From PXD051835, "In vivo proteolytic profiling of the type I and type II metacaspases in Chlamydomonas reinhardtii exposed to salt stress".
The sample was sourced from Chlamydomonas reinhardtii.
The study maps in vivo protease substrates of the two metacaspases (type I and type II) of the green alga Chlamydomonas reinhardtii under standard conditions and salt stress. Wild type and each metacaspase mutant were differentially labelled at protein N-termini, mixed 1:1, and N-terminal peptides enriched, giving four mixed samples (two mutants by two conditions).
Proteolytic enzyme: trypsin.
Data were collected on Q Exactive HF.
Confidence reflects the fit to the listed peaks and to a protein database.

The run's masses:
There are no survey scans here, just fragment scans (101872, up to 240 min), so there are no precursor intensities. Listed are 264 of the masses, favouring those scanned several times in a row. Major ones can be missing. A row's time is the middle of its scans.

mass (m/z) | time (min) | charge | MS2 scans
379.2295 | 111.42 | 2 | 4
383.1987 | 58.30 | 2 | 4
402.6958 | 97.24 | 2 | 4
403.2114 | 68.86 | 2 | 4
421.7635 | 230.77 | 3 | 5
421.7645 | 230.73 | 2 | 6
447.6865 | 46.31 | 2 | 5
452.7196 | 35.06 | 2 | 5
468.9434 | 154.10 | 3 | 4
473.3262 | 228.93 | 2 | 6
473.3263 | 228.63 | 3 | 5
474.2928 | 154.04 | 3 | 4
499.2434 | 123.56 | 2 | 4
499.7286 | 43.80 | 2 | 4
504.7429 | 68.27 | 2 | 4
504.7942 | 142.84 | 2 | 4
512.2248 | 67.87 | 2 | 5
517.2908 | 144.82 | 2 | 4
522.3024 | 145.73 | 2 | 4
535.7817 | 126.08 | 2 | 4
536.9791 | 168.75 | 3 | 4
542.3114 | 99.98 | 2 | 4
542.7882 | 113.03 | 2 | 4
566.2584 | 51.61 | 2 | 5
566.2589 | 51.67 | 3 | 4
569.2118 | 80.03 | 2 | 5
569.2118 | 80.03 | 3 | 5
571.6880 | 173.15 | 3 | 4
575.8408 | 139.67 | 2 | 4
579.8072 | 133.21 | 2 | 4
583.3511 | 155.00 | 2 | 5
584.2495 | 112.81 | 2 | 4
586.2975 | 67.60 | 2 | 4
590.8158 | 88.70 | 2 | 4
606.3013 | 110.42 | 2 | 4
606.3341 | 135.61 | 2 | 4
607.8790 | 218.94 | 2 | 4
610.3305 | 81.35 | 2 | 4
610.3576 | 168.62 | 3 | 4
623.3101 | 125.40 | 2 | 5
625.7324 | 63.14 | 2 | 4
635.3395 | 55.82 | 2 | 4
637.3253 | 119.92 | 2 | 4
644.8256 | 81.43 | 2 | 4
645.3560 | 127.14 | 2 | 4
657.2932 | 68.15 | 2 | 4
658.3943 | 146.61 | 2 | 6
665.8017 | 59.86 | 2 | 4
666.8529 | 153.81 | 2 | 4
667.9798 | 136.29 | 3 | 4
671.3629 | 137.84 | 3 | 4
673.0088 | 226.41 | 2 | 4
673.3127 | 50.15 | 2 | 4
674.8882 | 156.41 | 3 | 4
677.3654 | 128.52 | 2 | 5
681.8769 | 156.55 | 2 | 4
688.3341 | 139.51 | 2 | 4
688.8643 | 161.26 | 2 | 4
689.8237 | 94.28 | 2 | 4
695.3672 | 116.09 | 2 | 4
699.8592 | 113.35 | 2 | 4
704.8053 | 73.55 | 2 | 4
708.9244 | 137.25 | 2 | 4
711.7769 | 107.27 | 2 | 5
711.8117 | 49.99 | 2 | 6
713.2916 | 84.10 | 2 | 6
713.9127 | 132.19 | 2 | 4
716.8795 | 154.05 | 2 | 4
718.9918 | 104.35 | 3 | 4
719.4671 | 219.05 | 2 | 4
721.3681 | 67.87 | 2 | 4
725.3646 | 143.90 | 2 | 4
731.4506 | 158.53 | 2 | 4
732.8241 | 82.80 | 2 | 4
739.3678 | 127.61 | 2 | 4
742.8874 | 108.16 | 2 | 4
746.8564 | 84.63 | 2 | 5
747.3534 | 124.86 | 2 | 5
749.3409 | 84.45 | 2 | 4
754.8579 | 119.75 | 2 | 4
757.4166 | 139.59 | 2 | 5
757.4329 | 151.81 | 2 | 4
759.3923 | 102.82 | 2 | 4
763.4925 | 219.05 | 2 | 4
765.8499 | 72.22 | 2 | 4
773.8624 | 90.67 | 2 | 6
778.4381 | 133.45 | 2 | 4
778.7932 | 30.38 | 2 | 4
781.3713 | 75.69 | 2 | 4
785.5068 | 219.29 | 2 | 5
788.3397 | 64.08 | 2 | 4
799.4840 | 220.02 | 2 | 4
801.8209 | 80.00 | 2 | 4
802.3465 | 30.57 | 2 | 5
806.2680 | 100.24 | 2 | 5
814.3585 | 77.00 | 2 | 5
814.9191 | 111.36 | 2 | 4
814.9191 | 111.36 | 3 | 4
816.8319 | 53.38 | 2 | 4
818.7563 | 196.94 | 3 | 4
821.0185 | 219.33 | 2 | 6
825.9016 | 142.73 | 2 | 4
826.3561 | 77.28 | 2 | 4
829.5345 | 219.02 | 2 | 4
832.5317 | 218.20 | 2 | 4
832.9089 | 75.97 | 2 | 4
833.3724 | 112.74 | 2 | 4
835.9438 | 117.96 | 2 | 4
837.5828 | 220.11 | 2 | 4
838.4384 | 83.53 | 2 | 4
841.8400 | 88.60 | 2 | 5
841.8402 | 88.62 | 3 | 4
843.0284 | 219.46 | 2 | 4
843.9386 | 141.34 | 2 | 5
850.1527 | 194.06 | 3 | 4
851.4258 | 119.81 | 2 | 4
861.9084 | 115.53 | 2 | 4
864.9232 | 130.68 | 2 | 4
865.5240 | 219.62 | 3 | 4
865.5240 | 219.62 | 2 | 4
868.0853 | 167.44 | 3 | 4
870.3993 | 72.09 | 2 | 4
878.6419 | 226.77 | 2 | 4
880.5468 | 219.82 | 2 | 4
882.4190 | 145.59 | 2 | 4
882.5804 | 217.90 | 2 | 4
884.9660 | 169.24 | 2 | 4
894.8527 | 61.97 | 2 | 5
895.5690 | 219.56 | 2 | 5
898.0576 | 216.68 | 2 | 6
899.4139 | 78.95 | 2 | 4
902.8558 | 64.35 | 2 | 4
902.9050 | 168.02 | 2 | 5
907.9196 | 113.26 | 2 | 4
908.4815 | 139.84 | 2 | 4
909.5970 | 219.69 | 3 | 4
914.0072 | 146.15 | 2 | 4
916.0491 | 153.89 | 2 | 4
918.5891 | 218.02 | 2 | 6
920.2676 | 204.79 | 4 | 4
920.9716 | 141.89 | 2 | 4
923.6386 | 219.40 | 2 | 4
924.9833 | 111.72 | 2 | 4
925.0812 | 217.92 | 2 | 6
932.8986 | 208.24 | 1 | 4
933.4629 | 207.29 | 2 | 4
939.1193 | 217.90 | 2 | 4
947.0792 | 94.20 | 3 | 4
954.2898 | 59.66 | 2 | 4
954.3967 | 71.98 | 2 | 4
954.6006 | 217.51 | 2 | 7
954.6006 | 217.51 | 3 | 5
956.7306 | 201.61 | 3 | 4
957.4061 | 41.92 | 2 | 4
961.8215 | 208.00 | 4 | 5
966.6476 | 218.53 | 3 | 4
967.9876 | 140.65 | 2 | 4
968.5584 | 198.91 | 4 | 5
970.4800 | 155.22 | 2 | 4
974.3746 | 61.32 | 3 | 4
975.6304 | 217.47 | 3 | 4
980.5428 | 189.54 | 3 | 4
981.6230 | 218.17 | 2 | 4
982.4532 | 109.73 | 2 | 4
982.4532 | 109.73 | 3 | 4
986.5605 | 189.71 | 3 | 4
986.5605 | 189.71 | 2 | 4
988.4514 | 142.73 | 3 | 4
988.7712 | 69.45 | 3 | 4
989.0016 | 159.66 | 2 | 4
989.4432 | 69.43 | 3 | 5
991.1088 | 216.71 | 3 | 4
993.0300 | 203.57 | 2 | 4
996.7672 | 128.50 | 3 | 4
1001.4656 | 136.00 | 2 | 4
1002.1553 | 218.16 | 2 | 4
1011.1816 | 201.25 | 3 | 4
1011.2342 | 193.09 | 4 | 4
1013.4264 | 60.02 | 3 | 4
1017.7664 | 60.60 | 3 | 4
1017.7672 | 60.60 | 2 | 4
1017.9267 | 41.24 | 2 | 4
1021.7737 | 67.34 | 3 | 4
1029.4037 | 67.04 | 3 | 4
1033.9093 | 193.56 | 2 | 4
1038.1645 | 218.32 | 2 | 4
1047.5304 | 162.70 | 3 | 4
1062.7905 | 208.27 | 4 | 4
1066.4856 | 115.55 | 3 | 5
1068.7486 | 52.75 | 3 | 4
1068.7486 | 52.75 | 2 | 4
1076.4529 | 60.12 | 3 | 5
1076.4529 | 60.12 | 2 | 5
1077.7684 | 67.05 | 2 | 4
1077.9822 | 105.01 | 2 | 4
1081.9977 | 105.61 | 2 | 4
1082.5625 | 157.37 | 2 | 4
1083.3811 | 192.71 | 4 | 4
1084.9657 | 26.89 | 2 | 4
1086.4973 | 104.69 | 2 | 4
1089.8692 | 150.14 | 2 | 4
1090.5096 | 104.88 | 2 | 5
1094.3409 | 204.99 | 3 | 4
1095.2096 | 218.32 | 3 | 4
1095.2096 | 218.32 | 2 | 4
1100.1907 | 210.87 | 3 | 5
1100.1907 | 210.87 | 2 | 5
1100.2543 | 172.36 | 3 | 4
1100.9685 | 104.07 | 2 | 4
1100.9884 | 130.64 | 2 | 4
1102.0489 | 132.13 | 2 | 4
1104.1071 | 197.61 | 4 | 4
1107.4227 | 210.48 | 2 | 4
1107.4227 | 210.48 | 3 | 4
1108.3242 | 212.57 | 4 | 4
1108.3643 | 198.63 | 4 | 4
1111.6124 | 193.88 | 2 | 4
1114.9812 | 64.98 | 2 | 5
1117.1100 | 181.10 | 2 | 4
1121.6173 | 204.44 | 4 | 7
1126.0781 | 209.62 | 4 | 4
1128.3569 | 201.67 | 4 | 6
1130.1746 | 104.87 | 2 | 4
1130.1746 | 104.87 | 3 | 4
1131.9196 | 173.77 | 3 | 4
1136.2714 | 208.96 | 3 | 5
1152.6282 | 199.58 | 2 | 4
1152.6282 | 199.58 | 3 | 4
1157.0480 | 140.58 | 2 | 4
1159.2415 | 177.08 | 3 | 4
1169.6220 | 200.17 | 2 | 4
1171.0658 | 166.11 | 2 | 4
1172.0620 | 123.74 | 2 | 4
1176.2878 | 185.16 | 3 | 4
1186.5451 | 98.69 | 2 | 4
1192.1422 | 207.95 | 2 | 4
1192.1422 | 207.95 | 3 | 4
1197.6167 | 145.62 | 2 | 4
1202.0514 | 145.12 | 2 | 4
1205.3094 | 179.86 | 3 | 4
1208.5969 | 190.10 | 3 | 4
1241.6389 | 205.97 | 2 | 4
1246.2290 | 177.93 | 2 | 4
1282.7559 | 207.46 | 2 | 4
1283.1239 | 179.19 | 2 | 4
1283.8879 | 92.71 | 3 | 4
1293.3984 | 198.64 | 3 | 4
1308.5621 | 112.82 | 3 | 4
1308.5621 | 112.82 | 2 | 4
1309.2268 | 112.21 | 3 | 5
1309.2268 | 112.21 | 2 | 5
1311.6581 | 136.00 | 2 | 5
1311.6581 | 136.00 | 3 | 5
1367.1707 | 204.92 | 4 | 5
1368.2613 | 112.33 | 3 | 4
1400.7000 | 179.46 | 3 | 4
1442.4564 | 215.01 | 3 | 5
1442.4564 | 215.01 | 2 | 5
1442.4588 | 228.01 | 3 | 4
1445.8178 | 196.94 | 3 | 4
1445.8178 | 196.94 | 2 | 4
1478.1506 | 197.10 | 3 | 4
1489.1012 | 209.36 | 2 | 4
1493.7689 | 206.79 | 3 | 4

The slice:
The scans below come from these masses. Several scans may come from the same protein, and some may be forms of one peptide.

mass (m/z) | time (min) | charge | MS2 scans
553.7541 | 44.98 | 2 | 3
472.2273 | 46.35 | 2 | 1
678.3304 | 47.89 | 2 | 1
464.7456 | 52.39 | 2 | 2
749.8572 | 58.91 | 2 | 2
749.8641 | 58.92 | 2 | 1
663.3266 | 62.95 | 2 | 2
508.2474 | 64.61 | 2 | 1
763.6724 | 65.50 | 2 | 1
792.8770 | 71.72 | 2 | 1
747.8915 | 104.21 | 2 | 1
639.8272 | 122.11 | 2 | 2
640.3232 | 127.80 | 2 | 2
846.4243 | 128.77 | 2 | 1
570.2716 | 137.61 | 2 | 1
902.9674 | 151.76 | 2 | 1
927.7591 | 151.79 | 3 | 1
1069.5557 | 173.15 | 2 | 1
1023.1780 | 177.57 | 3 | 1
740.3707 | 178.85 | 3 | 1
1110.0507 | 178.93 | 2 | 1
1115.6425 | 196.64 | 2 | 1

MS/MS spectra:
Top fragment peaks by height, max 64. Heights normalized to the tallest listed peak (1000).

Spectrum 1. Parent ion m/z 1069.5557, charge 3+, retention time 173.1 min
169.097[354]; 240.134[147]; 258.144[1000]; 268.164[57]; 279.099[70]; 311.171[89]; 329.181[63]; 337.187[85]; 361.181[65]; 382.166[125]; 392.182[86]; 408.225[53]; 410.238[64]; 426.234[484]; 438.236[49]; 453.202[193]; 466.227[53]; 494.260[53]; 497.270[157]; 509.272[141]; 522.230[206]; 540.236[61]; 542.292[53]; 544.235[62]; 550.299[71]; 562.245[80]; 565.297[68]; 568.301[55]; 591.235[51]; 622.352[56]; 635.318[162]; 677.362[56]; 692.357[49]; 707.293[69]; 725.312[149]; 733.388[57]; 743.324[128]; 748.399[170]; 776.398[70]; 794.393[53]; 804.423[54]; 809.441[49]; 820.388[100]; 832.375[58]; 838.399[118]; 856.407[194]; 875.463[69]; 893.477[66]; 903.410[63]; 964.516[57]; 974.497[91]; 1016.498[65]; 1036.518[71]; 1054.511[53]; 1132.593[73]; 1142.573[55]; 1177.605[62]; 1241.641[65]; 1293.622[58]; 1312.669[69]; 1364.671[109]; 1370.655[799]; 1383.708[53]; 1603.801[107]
What each peak is:
240.134	y3-H2O
258.144	y3
268.164	int(PAV)
279.099	b2
311.171	y4-H2O
329.181	y4
337.187	int(PAAP)
392.182	b3
408.225	int(PAAAP)
410.238	int(PAVAA)
426.234	y5
438.236	int(PTPAA)
466.227	int(PAAPE)
494.260	int(PEPAV)
497.270	y6
509.272	int(PTPAAA)
562.245	b5-H2O
565.297	int(PEPAVA)
725.312	b6-H2O
743.324	b6
838.399	b7-H2O
856.407	b7
1054.511	b9
1293.622	b12
1364.671	b13
1603.801	b16
Rank 1: DYLSTYLPTPAAAPAAPEPAVAASAVAAAAPAPAA selected as M+1
Posterior probability: 90%
Protein: glycerol-3-phosphate dehydrogenase (CHLRE_13g577450v5, A0A2K3D061)

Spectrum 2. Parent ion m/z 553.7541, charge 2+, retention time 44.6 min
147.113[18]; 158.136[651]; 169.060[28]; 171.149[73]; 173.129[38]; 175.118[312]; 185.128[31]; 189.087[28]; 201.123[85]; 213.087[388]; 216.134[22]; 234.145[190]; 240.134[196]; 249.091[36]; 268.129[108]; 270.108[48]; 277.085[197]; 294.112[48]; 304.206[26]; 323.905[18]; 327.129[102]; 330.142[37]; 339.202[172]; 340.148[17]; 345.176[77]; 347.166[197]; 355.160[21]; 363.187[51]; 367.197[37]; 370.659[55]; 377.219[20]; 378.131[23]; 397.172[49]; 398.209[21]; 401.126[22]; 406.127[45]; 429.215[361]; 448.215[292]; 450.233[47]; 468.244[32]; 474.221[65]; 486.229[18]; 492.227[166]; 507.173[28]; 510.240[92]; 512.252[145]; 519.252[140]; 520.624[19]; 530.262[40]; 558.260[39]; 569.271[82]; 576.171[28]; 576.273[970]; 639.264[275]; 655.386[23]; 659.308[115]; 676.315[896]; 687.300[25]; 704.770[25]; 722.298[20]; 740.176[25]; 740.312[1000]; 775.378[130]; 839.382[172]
What each peak is:
147.113	y1
169.060	b2
216.134	y2-H2O
234.145	y2
240.134	a3
268.129	b3
339.202	a4
345.176	y3-H2O
363.187	y3
367.197	b4
370.659	y6 2+
378.131	int(TM(ox)E)
406.127	int(M(ox)EE)
450.233	b5-H2O
468.244	b5
474.221	y4-H2O
492.227	y4
507.173	int(TM(ox)EE)
639.264	y5
676.315	y6-CH4SO
722.298	y6-H2O
740.312	y6
775.378	y7-CH4SO
839.382	y7
Rank 1: (pyro)-QGVVTM(ox)EESK
Posterior probability: 99%
Protein: Uncharacterized protein (CHLRE_07g339150v5, A8ITH8)

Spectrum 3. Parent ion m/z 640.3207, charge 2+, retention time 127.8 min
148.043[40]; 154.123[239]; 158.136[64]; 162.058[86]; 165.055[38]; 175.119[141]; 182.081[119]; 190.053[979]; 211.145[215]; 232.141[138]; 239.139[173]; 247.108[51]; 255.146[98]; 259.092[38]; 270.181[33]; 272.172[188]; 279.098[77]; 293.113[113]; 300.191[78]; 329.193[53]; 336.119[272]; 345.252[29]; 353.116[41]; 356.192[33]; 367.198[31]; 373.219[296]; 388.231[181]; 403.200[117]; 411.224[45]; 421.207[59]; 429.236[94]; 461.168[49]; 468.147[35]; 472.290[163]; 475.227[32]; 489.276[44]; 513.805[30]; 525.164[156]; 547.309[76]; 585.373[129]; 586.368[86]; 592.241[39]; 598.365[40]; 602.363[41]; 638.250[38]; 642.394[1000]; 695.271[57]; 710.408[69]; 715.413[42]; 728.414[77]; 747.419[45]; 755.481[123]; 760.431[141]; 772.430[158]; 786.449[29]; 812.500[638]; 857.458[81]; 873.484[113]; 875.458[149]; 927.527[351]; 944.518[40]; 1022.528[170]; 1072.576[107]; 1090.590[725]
What each peak is:
175.119	y1
255.146	y2-NH3
270.181	int(GLV)
272.172	y2
356.192	y3-NH3
373.219	y3
472.290	y4
585.373	y5
642.394	y6
755.481	y7
812.500	y8
1072.576	y10-NH3
Rank 1: (carb)-M(ox)YNGIGLVTPR
Posterior probability: 90%
Protein: Uncharacterized protein (CHLRE_09g409200v5, A0A2K3DFH0)

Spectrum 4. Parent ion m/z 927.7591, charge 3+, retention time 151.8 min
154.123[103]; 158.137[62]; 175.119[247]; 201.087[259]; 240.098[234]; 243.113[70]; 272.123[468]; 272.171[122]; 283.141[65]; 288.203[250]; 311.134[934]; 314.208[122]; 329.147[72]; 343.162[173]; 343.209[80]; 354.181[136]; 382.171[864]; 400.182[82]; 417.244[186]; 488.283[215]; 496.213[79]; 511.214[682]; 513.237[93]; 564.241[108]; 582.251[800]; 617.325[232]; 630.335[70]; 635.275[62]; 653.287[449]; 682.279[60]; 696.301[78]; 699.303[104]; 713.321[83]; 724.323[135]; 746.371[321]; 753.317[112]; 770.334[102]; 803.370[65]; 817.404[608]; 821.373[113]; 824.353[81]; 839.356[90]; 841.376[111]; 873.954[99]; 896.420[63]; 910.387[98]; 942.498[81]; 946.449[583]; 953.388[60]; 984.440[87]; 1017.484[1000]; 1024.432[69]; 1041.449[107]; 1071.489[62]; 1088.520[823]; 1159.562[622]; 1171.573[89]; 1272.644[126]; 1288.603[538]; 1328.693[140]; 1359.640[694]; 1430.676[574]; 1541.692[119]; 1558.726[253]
What each peak is:
175.119	y1
201.087	int(AE)
240.098	b2
272.123	int(AAE)
283.141	a3
288.203	y2
311.134	b3
329.147	int(AAAD)
343.162	int(AAEA)
382.171	b4
400.182	int(QAAE)
417.244	y3
488.283	y4
511.214	b5
564.241	b6-H2O
582.251	b6
617.325	y5
635.275	b7-H2O
653.287	b7
724.323	b8
746.371	y6
817.404	y7
839.356	b9
910.387	b10
946.449	y8
1017.484	y9
1071.489	y10-NH3
1088.520	y10
1159.562	y11
1288.603	y12
1359.640	y13
1430.676	y14
1558.726	y15
Rank 1: (pyro)-QQAAEAAADAANQQAAEAAAEAEEAELR
Posterior probability: 99%
Protein: Nucleolar 27S pre-rRNA processing Urb2/Npa2 C-terminal domain-containing protein (CHLRE_13g578950v5, A0A2K3D080)

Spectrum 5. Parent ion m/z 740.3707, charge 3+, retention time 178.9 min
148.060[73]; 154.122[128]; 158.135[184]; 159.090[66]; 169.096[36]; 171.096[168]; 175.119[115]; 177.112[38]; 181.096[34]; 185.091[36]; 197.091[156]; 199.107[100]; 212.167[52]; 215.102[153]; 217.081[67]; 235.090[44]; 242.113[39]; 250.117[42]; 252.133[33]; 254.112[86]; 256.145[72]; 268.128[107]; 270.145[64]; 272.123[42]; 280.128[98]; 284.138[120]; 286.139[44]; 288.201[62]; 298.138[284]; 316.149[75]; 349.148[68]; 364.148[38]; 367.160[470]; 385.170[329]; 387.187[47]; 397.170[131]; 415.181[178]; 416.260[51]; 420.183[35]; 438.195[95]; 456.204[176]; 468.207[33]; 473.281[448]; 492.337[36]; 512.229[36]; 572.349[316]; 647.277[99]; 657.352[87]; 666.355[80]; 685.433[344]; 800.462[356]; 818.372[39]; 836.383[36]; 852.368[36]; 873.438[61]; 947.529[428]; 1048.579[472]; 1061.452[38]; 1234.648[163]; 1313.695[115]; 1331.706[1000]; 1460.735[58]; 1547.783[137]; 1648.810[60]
What each peak is:
159.090	W immonium
169.096	int(AP)
175.119	y1
181.096	int(PT-H2O)
197.091	b2-H2O
199.107	int(PT)
215.102	b2
217.081	int(SE)
252.133	int(APT-H2O)
256.145	int(PW-CO)
268.128	int(PTS-H2O)
270.145	int(APT)
284.138	int(PW)
286.139	int(PTS)
288.201	y2
298.138	b3-H2O
316.149	b3
364.148	int(TFD)
385.170	b4-H2O
415.181	int(PTSE)
416.260	y3
456.204	b5-H2O
473.281	y4
512.229	int(PTSEP)
572.349	y5
647.277	int(PWTFD)
657.352	y11-H2O 2+
666.355	y11 2+
685.433	y6
800.462	y7
873.438	y15 2+
947.529	y8
1048.579	y9
1234.648	y10
1313.695	y11-H2O
1331.706	y11
1460.735	y12
1547.783	y13
1648.810	y14
Rank 1: (ac)-ATTSAPTSEPWTFDLVGQLR
Posterior probability: 99%
Protein: Uncharacterized protein (CHLRE_08g378750v5, A0A2K3DHV6)

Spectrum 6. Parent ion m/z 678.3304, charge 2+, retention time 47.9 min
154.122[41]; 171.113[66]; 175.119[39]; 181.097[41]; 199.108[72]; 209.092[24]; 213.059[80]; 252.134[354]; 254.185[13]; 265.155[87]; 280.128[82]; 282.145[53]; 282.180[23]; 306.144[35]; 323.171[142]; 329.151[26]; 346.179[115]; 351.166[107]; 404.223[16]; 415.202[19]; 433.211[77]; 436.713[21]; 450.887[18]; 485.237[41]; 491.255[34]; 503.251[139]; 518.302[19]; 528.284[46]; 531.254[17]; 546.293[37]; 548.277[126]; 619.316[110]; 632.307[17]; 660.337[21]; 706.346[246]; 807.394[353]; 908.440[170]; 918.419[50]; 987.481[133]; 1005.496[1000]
What each peak is:
171.113	int(PT-CO)
175.119	y1
181.097	a2
199.108	int(PT)
209.092	b2
252.134	a3
280.128	b3
323.171	a4
351.166	b4
404.223	y4
491.255	y5
503.251	y11 2+
531.254	b6-H2O
548.277	y6
619.316	y7
632.307	b7-H2O
706.346	y8
807.394	y9
908.440	y10
987.481	y11-H2O
1005.496	y11
Rank 1: (pyro)-QPAAPTTSAGSSAAR
Posterior probability: 99%
Protein: Uncharacterized protein (CHLRE_13g565150v5, A0A2K3CZ71)

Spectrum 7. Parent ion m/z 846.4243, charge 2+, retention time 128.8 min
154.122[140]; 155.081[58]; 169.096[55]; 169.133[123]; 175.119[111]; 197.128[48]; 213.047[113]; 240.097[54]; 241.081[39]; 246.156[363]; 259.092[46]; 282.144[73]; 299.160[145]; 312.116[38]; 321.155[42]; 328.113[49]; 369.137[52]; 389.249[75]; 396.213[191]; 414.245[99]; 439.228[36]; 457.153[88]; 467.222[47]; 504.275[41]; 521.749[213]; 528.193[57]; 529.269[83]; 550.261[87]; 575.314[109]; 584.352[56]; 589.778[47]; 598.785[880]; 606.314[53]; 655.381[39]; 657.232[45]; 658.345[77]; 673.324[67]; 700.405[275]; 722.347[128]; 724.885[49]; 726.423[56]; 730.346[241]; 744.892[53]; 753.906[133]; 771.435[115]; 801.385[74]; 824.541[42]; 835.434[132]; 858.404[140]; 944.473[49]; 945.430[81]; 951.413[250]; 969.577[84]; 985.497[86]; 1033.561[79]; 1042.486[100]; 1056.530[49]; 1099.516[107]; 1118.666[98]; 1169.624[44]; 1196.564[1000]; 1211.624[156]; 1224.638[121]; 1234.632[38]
What each peak is:
155.081	int(PG)
169.096	int(PA)
169.133	int(PV-CO)
175.119	y1
197.128	int(PV)
246.156	y2
282.144	b3-H2O
467.222	int(PGPSGA)
521.749	y12 2+
529.269	y5
550.261	y13 2+
575.314	b6-H2O
589.778	y14-H2O 2+
598.785	y14 2+
673.324	y7
730.346	y8
801.385	y9
858.404	y10
944.473	b11-H2O
945.430	y11
1042.486	y12
1099.516	y13
1196.564	y14
Rank 1: ADLPVPGPSGAGGSPADAR
Posterior probability: 99%
Protein: GYF domain-containing protein (CHLRE_17g727100v5, A8J6R5)

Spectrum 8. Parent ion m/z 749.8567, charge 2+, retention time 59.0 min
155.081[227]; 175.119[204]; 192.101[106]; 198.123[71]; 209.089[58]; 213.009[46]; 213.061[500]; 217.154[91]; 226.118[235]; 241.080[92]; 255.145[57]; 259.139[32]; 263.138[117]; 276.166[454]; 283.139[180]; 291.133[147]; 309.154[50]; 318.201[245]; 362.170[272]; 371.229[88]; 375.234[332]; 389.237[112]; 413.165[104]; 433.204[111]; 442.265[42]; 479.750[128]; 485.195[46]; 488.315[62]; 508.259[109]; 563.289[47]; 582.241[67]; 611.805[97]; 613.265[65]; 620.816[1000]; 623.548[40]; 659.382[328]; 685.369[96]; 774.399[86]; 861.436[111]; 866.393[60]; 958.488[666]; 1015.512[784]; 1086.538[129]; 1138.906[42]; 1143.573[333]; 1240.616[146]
What each peak is:
155.081	int(PG)
175.119	y1
226.118	int(PGA)
241.080	b2-H2O
259.139	y2-NH3
276.166	y2
283.139	int(PGAG)
375.234	y3
413.165	b4
479.750	y9 2+
485.195	int(PSDGQ)
508.259	y10 2+
563.289	y12-H2O 2+
611.805	y13-H2O 2+
620.816	y13 2+
659.382	y6
861.436	y8
958.488	y9
1015.512	y10
1143.573	y12
1240.616	y13
Rank 1: (ac)-SEPGAGPSDGQVVTR
Posterior probability: 99%
Protein: GYF domain-containing protein (CHLRE_17g727100v5, A8J6R5)

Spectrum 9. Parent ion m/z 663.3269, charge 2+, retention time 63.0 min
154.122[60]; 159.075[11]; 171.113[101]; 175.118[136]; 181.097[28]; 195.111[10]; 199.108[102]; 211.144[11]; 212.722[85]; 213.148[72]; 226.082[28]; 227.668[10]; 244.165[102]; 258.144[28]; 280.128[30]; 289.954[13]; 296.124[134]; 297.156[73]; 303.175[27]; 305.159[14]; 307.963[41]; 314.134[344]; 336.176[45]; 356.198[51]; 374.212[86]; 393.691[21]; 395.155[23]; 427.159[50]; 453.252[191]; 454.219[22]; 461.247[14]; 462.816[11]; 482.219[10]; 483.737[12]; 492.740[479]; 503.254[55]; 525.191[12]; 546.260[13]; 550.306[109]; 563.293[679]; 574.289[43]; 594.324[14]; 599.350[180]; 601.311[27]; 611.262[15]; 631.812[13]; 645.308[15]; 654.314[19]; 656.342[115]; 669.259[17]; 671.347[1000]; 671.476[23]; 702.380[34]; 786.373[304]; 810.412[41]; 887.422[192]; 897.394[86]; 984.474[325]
What each peak is:
171.113	int(PT-CO)
175.118	y1
181.097	int(PT-H2O)
199.108	int(PT)
226.082	b2-NH3
296.124	int(PTD-H2O)
303.175	y2
314.134	int(PTD)
336.176	y6 2+
374.212	y3
393.691	y7 2+
483.737	y9-H2O 2+
492.740	y9 2+
503.254	y4
574.289	y5
611.262	int(PTDPAE)
654.314	precursor-H2O 2+
671.347	y6
786.373	y7
887.422	y8
984.474	y9
Rank 1: QNVPTDPAEAQR
Posterior probability: 99%
Protein: RRM domain-containing protein (CHLRE_16g695450v5, A0A2K3CSA5)

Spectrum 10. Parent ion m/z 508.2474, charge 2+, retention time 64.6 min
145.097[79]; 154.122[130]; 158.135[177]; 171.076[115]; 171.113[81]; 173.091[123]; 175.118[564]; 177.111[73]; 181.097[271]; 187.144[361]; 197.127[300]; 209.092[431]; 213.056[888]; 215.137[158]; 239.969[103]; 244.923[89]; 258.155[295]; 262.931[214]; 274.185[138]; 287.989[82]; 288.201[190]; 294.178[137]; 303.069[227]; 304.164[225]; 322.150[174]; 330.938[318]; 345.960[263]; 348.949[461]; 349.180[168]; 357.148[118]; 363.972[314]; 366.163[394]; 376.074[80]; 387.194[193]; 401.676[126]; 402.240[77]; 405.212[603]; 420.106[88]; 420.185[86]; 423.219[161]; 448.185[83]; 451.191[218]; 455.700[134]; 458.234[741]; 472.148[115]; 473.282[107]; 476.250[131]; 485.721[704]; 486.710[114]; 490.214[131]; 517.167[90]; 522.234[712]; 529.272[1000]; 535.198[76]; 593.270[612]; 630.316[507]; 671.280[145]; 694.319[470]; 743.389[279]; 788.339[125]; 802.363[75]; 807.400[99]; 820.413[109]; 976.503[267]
What each peak is:
175.118	y1
181.097	a2
209.092	b2
258.155	y2-CH4SO
294.178	a3
304.164	b3-H2O
322.150	y2
387.194	y3-CH4SO
405.212	b4-H2O
423.219	b4
451.191	y3
458.234	y4-CH4SO
476.250	b5-H2O
522.234	y4
529.272	y5-CH4SO
593.270	y5
630.316	y6-CH4SO
694.319	y6
807.400	y7
Rank 1: (pyro)-QPLTAAEM(ox)R
Posterior probability: 99%
Protein: Uncharacterized protein (CHLRE_03g197850v5, A0A2K3DYR7)

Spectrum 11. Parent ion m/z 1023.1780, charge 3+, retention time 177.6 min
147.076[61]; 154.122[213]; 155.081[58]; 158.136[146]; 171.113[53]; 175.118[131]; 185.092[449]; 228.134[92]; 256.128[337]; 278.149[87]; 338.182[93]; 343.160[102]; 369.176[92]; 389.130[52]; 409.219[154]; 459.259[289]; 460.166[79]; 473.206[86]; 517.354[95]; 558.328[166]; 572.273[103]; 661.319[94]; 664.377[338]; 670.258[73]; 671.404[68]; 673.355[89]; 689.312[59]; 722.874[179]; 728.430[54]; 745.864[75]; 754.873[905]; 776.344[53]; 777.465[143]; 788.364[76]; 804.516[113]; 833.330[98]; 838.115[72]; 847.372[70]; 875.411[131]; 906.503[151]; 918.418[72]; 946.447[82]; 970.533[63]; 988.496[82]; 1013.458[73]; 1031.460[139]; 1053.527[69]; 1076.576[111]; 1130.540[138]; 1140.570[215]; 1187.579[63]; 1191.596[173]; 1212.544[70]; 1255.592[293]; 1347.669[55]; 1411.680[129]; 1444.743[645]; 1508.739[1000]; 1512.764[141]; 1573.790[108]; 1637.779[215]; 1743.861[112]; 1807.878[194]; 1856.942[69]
What each peak is: nothing assigned
Rank 1: unassigned

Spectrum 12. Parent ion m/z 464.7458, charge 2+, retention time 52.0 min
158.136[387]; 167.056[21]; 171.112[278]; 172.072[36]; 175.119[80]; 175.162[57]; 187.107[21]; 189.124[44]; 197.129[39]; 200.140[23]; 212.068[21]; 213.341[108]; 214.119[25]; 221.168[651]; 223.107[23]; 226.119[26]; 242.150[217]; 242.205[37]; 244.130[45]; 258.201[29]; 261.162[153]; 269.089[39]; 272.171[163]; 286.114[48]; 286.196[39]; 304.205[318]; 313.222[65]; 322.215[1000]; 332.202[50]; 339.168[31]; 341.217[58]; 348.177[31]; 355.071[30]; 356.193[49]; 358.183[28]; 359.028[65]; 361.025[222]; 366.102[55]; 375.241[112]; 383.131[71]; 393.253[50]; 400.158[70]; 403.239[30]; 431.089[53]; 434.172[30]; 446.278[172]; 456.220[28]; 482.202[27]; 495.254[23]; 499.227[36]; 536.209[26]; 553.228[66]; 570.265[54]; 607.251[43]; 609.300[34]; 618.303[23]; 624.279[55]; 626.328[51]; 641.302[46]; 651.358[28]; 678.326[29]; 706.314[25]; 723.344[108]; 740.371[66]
What each peak is:
171.112	b2
189.124	y2
242.150	b3
313.222	a4
341.217	b4
495.254	b6-NH3
609.300	b7-NH3
626.328	b7
723.344	b8-NH3
740.371	b8
Rank 1: VAAVNGNNLG
Posterior probability: 75%
Protein: glutathione transferase (CHLRE_17g742450v5, A0A2K3CRT9), if the peptide is right

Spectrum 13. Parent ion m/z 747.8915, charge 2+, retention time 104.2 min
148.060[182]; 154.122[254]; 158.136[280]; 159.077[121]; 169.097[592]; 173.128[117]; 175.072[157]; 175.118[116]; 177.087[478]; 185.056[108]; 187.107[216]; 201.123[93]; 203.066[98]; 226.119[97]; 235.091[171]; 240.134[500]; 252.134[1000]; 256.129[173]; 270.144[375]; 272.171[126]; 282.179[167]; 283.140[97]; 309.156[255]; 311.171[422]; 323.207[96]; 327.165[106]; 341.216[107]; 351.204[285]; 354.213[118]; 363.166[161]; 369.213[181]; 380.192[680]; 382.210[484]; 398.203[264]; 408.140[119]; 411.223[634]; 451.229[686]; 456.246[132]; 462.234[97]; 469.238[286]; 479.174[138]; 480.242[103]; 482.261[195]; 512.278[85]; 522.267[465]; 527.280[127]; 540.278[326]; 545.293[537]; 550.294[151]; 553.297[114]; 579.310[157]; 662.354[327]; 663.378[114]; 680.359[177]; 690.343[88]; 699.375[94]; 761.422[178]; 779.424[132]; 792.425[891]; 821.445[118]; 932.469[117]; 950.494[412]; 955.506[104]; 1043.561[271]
What each peak is:
159.077	b2
177.087	y2
240.134	int(APA)
252.134	int(PAT-H2O)
256.129	b3
270.144	int(PAT)
282.179	int(PAL)
309.156	b4-H2O
311.171	int(APAA)
327.165	b4
369.213	int(PATV)
380.192	b5-H2O
382.210	int(PAAAA)
398.203	b5
411.223	int(PALE)
451.229	b6-H2O
456.246	int(PATVS)
469.238	b6
522.267	b7-H2O
527.280	y6-H2O
540.278	b7
545.293	y6
579.310	int(PALEPA)
821.445	b10
950.494	b11
955.506	y10
Rank 1: SAPAAAAPALEPATVSA
Posterior probability: 99%
Protein: Uncharacterized protein (CHLRE_09g398252v5, A0A2K3DES2)

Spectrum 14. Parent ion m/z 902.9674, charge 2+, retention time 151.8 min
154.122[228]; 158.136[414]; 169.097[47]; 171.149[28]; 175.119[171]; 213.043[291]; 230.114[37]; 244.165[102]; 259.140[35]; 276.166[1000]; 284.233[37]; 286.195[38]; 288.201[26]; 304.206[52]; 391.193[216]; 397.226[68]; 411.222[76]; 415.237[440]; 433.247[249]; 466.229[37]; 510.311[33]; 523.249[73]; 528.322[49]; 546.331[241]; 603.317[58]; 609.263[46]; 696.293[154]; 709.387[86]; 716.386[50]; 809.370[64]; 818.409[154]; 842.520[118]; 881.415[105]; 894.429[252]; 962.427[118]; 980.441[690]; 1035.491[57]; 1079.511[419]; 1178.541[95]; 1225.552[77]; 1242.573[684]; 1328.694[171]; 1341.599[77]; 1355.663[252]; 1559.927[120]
What each peak is: nothing assigned
Rank 1: no confident match

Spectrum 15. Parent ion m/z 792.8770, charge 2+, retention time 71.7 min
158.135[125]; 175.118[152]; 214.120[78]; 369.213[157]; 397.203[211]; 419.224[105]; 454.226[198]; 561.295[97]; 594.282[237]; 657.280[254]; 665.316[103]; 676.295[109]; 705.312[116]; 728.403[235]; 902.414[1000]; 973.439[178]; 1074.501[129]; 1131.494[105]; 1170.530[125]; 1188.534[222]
What each peak is:
369.213	a4
397.203	b4
419.224	y5
454.226	b5
561.295	y7
594.282	b7-H2O
665.316	b8-H2O
902.414	y10
973.439	y11
1074.501	y12
1170.530	y14-H2O
1188.534	y14
Rank 1: (pyro)-QTALGGTAPEDAAAGSGK
Posterior probability: 90%
Protein: Uncharacterized protein (CHLRE_03g200095v5, A0A2K3DZJ3)

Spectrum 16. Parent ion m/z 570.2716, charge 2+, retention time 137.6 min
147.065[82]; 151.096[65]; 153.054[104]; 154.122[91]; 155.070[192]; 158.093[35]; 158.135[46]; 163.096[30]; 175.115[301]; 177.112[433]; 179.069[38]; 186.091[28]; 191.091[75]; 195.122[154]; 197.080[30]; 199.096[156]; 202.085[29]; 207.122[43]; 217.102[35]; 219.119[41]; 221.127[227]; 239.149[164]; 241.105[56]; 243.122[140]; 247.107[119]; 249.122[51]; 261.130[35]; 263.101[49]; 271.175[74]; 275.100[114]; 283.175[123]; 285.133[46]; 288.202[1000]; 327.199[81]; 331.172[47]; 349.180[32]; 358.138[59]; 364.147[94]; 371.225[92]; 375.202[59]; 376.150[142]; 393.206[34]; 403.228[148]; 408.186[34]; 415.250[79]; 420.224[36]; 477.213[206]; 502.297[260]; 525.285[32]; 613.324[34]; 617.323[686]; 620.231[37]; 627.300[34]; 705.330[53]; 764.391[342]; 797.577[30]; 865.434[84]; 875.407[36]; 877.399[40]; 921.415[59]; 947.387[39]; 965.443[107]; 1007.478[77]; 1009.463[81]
What each peak is:
158.093	y1-NH3
221.127	int(TF-CO)
247.107	a2
249.122	int(TF)
263.101	int(FD)
271.175	y2-NH3
275.100	b2
288.202	y2
358.138	b3-H2O
364.147	int(TFD)
376.150	b3
403.228	y3
502.297	y4
617.323	y5
620.231	b5-H2O
764.391	y6
865.434	y7
Rank 1: (pyro)-QYTFDVDLR
Posterior probability: 99%
Protein: Large ribosomal subunit protein uL23c (rpl23, Q8HTL3)

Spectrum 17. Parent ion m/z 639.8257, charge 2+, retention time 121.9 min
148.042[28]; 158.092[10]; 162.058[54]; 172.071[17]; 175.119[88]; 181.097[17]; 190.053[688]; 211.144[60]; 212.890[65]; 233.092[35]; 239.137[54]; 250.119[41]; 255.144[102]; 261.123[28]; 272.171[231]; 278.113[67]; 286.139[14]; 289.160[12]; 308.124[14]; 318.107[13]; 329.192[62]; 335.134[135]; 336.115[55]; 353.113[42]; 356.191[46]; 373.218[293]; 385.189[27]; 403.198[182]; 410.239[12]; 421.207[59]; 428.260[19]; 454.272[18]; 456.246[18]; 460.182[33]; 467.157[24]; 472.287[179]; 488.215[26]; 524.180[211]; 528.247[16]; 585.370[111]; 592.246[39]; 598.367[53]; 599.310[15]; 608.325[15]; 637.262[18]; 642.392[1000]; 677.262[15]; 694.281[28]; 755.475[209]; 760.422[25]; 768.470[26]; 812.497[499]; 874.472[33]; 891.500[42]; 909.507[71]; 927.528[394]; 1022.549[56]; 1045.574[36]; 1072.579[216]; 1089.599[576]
Against scan 3, the neutral mass is about 0.99 Da lighter. Recurring here: scan 3's y1, y2, y3, y4, y5, y6, y7 and y8.
What each peak is:
158.092	y1-NH3
162.058	a1
172.071	int(NG)
175.119	y1
190.053	b1
250.119	int(YN-CO)
255.144	y2-NH3
272.171	y2
278.113	int(YN)
335.134	int(YNG)
353.113	b2
356.191	y3-NH3
373.218	y3
454.272	y4-H2O
460.182	b4-CH4SO
467.157	b3
472.287	y4
524.180	b4
585.370	y5
637.262	b5
642.392	y6
677.262	b6-NH3
694.281	b6
755.475	y7
812.497	y8
909.507	y9-NH3
1072.579	y10-NH3
1089.599	y10
Rank 1: (ac)-M(ox)YNGIGLVTPR
Posterior probability: 99%
Protein: Uncharacterized protein (CHLRE_09g409200v5, A0A2K3DFH0)

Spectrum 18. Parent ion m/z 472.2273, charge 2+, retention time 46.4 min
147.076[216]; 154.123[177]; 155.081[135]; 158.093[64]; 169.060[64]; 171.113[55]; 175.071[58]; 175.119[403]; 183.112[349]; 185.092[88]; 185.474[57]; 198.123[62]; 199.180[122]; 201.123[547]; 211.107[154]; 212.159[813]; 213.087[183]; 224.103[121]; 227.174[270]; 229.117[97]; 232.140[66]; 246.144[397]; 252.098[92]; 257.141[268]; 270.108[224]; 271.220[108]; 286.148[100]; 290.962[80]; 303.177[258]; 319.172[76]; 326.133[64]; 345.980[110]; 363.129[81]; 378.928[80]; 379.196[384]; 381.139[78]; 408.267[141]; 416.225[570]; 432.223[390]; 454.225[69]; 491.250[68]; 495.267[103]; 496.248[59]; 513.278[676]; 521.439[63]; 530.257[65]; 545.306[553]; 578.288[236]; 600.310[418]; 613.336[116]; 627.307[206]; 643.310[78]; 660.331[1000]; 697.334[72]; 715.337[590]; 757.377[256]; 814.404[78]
What each peak is:
158.093	y1-NH3
169.060	b2-H2O
175.119	y1
270.108	int(GPD)
286.148	y2-NH3
303.177	y2
379.196	y6 2+
381.139	b4-H2O
432.223	y3
545.306	y4
643.310	y5-NH3
660.331	y5
757.377	y6
814.404	y7
Rank 1: (ac)-SGPDLEQR
Posterior probability: 99%
Protein: UDP-N-acetylglucosamine diphosphorylase (CHLRE_07g345300v5, A0A2K3DKW5)

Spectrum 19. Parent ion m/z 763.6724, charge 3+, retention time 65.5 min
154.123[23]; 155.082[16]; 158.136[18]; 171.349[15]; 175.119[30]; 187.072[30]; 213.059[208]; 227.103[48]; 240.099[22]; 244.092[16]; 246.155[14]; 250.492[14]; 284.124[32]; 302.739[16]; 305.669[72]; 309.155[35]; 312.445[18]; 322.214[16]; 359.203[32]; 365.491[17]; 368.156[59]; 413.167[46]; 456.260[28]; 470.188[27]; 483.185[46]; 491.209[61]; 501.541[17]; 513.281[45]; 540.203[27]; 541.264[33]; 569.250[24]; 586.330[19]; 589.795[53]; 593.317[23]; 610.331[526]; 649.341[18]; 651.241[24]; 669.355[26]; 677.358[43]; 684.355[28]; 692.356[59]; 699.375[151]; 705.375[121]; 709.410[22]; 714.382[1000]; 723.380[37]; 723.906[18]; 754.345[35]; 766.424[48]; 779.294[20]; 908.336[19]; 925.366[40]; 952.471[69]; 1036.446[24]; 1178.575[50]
What each peak is:
175.119	y1
240.099	b2
244.092	int(GEG)
284.124	int(GEP)
305.669	y6 2+
359.203	y3
368.156	b3
413.167	int(EGEP)
456.260	y4
470.188	int(PEGEG)
483.185	b4
513.281	y5
540.203	b5
541.264	y11 2+
589.795	y12 2+
610.331	y6
651.241	b6-NH3
709.410	y7
766.424	y8
779.294	b7-NH3
908.336	b8-NH3
925.366	b8
952.471	y10
1178.575	y12
Rank 1: (pyro)-QQQDGQQEGEPEGEGVPGPSPR
Posterior probability: 99%
Protein: U-box domain-containing protein (CHLRE_05g239250v5, A0A2K3DT26)

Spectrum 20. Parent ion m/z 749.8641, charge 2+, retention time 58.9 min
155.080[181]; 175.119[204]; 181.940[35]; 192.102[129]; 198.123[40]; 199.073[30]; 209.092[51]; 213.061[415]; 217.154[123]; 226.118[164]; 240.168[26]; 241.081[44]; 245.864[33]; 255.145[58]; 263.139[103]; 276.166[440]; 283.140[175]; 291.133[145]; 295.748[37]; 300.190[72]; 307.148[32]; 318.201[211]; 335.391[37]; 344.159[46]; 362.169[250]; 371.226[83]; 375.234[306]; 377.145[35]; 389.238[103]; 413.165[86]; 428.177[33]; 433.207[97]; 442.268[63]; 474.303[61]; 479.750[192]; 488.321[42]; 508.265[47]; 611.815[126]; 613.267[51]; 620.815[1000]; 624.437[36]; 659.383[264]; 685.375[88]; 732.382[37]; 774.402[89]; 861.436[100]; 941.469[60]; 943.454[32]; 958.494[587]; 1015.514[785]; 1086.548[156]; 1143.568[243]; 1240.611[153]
The same precursor as scan 8 and at about the same time. Shared peaks include that scan's y8, y9, y9 2+, y10, y10 2+, y12, y13 and y13 2+.
What each peak is:
155.080	int(PG)
175.119	y1
226.118	int(PGA)
241.081	b2-H2O
276.166	y2
283.140	int(PGAG)
300.190	int(VVT)
375.234	y3
413.165	b4
474.303	y4
479.750	y9 2+
508.265	y10 2+
611.815	y13-H2O 2+
620.815	y13 2+
659.383	y6
774.402	y7
861.436	y8
941.469	y9-NH3
958.494	y9
1015.514	y10
1086.548	y11
1143.568	y12
1240.611	y13
Rank 1: (ac)-SEPGAGPSDGQVVTR
Posterior probability: 99%
Protein: GYF domain-containing protein (CHLRE_17g727100v5, A8J6R5)

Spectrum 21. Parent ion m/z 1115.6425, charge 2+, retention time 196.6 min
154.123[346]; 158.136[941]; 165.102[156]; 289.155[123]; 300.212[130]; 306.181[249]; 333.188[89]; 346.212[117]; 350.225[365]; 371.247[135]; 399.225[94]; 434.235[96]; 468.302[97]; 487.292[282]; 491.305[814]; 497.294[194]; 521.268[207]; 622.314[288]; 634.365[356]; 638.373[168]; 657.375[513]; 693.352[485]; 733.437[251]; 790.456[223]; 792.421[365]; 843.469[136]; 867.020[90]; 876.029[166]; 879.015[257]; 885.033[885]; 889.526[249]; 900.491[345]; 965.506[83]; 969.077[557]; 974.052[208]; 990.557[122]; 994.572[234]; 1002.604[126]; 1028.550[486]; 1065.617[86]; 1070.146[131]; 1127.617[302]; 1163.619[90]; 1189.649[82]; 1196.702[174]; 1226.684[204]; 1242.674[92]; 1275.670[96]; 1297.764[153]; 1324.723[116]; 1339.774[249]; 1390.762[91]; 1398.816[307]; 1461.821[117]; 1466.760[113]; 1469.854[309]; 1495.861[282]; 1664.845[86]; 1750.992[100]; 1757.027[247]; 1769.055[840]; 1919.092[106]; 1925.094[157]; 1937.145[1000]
What each peak is: nothing assigned
Rank 1: no reliable match

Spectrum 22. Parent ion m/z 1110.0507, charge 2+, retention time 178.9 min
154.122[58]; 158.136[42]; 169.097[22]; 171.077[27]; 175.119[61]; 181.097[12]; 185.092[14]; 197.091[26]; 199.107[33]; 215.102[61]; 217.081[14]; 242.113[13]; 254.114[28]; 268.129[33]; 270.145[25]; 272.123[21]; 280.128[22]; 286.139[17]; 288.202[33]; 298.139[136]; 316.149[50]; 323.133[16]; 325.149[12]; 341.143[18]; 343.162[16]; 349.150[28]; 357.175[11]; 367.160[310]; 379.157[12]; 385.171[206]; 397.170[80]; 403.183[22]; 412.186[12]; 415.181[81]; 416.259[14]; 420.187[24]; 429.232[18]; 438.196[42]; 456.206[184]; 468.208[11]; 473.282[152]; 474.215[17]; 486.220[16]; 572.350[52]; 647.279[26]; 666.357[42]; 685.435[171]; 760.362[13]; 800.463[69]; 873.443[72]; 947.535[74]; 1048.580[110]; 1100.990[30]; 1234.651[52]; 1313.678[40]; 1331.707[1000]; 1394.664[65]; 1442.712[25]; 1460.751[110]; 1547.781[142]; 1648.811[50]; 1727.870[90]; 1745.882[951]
Same neutral mass as scan 5, in a different charge state and at about the same time. Recurring here: that scan's y8, y9, y10, y11, y11 2+, y12, y13 and y15 2+.
What each peak is:
169.097	int(AP)
175.119	y1
181.097	int(PT-H2O)
197.091	b2-H2O
199.107	int(PT)
215.102	b2
217.081	int(SE)
268.129	int(PTS-H2O)
270.145	int(APT)
286.139	int(PTS)
288.202	y2
298.139	b3-H2O
316.149	b3
357.175	int(TSAP)
385.171	b4-H2O
403.183	b4
415.181	int(PTSE)
416.259	y3
456.206	b5-H2O
473.282	y4
474.215	b5
572.350	y5
647.279	int(PWTFD)
666.357	y11 2+
685.435	y6
760.362	int(PWTFDL)
800.463	y7
873.443	y15 2+
947.535	y8
1048.580	y9
1234.651	y10
1331.707	y11
1460.751	y12
1547.781	y13
1727.870	y15-H2O
1745.882	y15
Rank 1: (ac)-ATTSAPTSEPWTFDLVGQLR
Posterior probability: 99%
Protein: Uncharacterized protein (CHLRE_08g378750v5, A0A2K3DHV6)

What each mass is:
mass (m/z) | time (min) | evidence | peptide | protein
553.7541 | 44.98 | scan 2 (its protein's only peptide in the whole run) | (pyro)-QGVVTM(ox)EESK | Uncharacterized protein (A8ITH8) (rests on one peptide)
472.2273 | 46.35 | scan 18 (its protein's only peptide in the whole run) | (ac)-SGPDLEQR | UDP-N-acetylglucosamine diphosphorylase (A0A2K3DKW5) (rests on one peptide)
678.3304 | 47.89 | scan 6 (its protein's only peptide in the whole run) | (pyro)-QPAAPTTSAGSSAAR | Uncharacterized protein (A0A2K3CZ71) (rests on one peptide)
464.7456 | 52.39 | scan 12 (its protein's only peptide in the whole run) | VAAVNGNNLG (uncertain) | glutathione transferase (A0A2K3CRT9), if the peptide is right (rests on one peptide)
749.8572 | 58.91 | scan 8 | (ac)-SEPGAGPSDGQVVTR | GYF domain-containing protein (A8J6R5)
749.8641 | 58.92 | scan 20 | (ac)-SEPGAGPSDGQVVTR | GYF domain-containing protein (A8J6R5)
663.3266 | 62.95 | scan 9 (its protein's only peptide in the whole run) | QNVPTDPAEAQR | RRM domain-containing protein (A0A2K3CSA5) (rests on one peptide)
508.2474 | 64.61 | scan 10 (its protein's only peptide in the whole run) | (pyro)-QPLTAAEM(ox)R | Uncharacterized protein (A0A2K3DYR7) (rests on one peptide)
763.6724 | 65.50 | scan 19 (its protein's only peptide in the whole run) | (pyro)-QQQDGQQEGEPEGEGVPGPSPR | U-box domain-containing protein (A0A2K3DT26) (rests on one peptide)
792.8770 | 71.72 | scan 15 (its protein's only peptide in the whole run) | (pyro)-QTALGGTAPEDAAAGSGK | Uncharacterized protein (A0A2K3DZJ3) (rests on one peptide)
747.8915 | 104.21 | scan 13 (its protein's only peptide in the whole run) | SAPAAAAPALEPATVSA | Uncharacterized protein (A0A2K3DES2) (rests on one peptide)
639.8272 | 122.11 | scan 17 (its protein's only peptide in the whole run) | (ac)-M(ox)YNGIGLVTPR | Uncharacterized protein (A0A2K3DFH0) (rests on one peptide)
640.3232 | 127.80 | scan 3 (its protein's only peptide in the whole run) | (carb)-M(ox)YNGIGLVTPR | Uncharacterized protein (A0A2K3DFH0) (rests on one peptide)
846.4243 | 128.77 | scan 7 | ADLPVPGPSGAGGSPADAR | GYF domain-containing protein (A8J6R5)
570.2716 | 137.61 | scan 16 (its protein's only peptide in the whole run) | (pyro)-QYTFDVDLR | rpl23 (rests on one peptide)
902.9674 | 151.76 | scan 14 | unlabelled | -
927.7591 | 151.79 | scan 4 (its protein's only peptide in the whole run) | (pyro)-QQAAEAAADAANQQAAEAAAEAEEAELR | Nucleolar 27S pre-rRNA processing Urb2/Npa2 C-terminal domain-containing protein (A0A2K3D080) (rests on one peptide)
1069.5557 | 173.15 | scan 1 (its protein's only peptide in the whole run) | DYLSTYLPTPAAAPAAPEPAVAASAVAAAAPAPAA selected as M+1 | glycerol-3-phosphate dehydrogenase (A0A2K3D061) (rests on one peptide)
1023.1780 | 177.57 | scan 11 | unlabelled | -
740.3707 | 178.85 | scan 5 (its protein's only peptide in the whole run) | (ac)-ATTSAPTSEPWTFDLVGQLR | Uncharacterized protein (A0A2K3DHV6) (rests on one peptide)
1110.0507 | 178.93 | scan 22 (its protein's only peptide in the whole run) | (ac)-ATTSAPTSEPWTFDLVGQLR | Uncharacterized protein (A0A2K3DHV6) (rests on one peptide)
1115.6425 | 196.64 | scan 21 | unlabelled | -

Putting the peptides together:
- Scans 7, 8 and 20: 2 peptides of GYF domain-containing protein (CHLRE_17g727100v5, A8J6R5). These scans cover residues 2-16 and 51-69 of its 244 residues.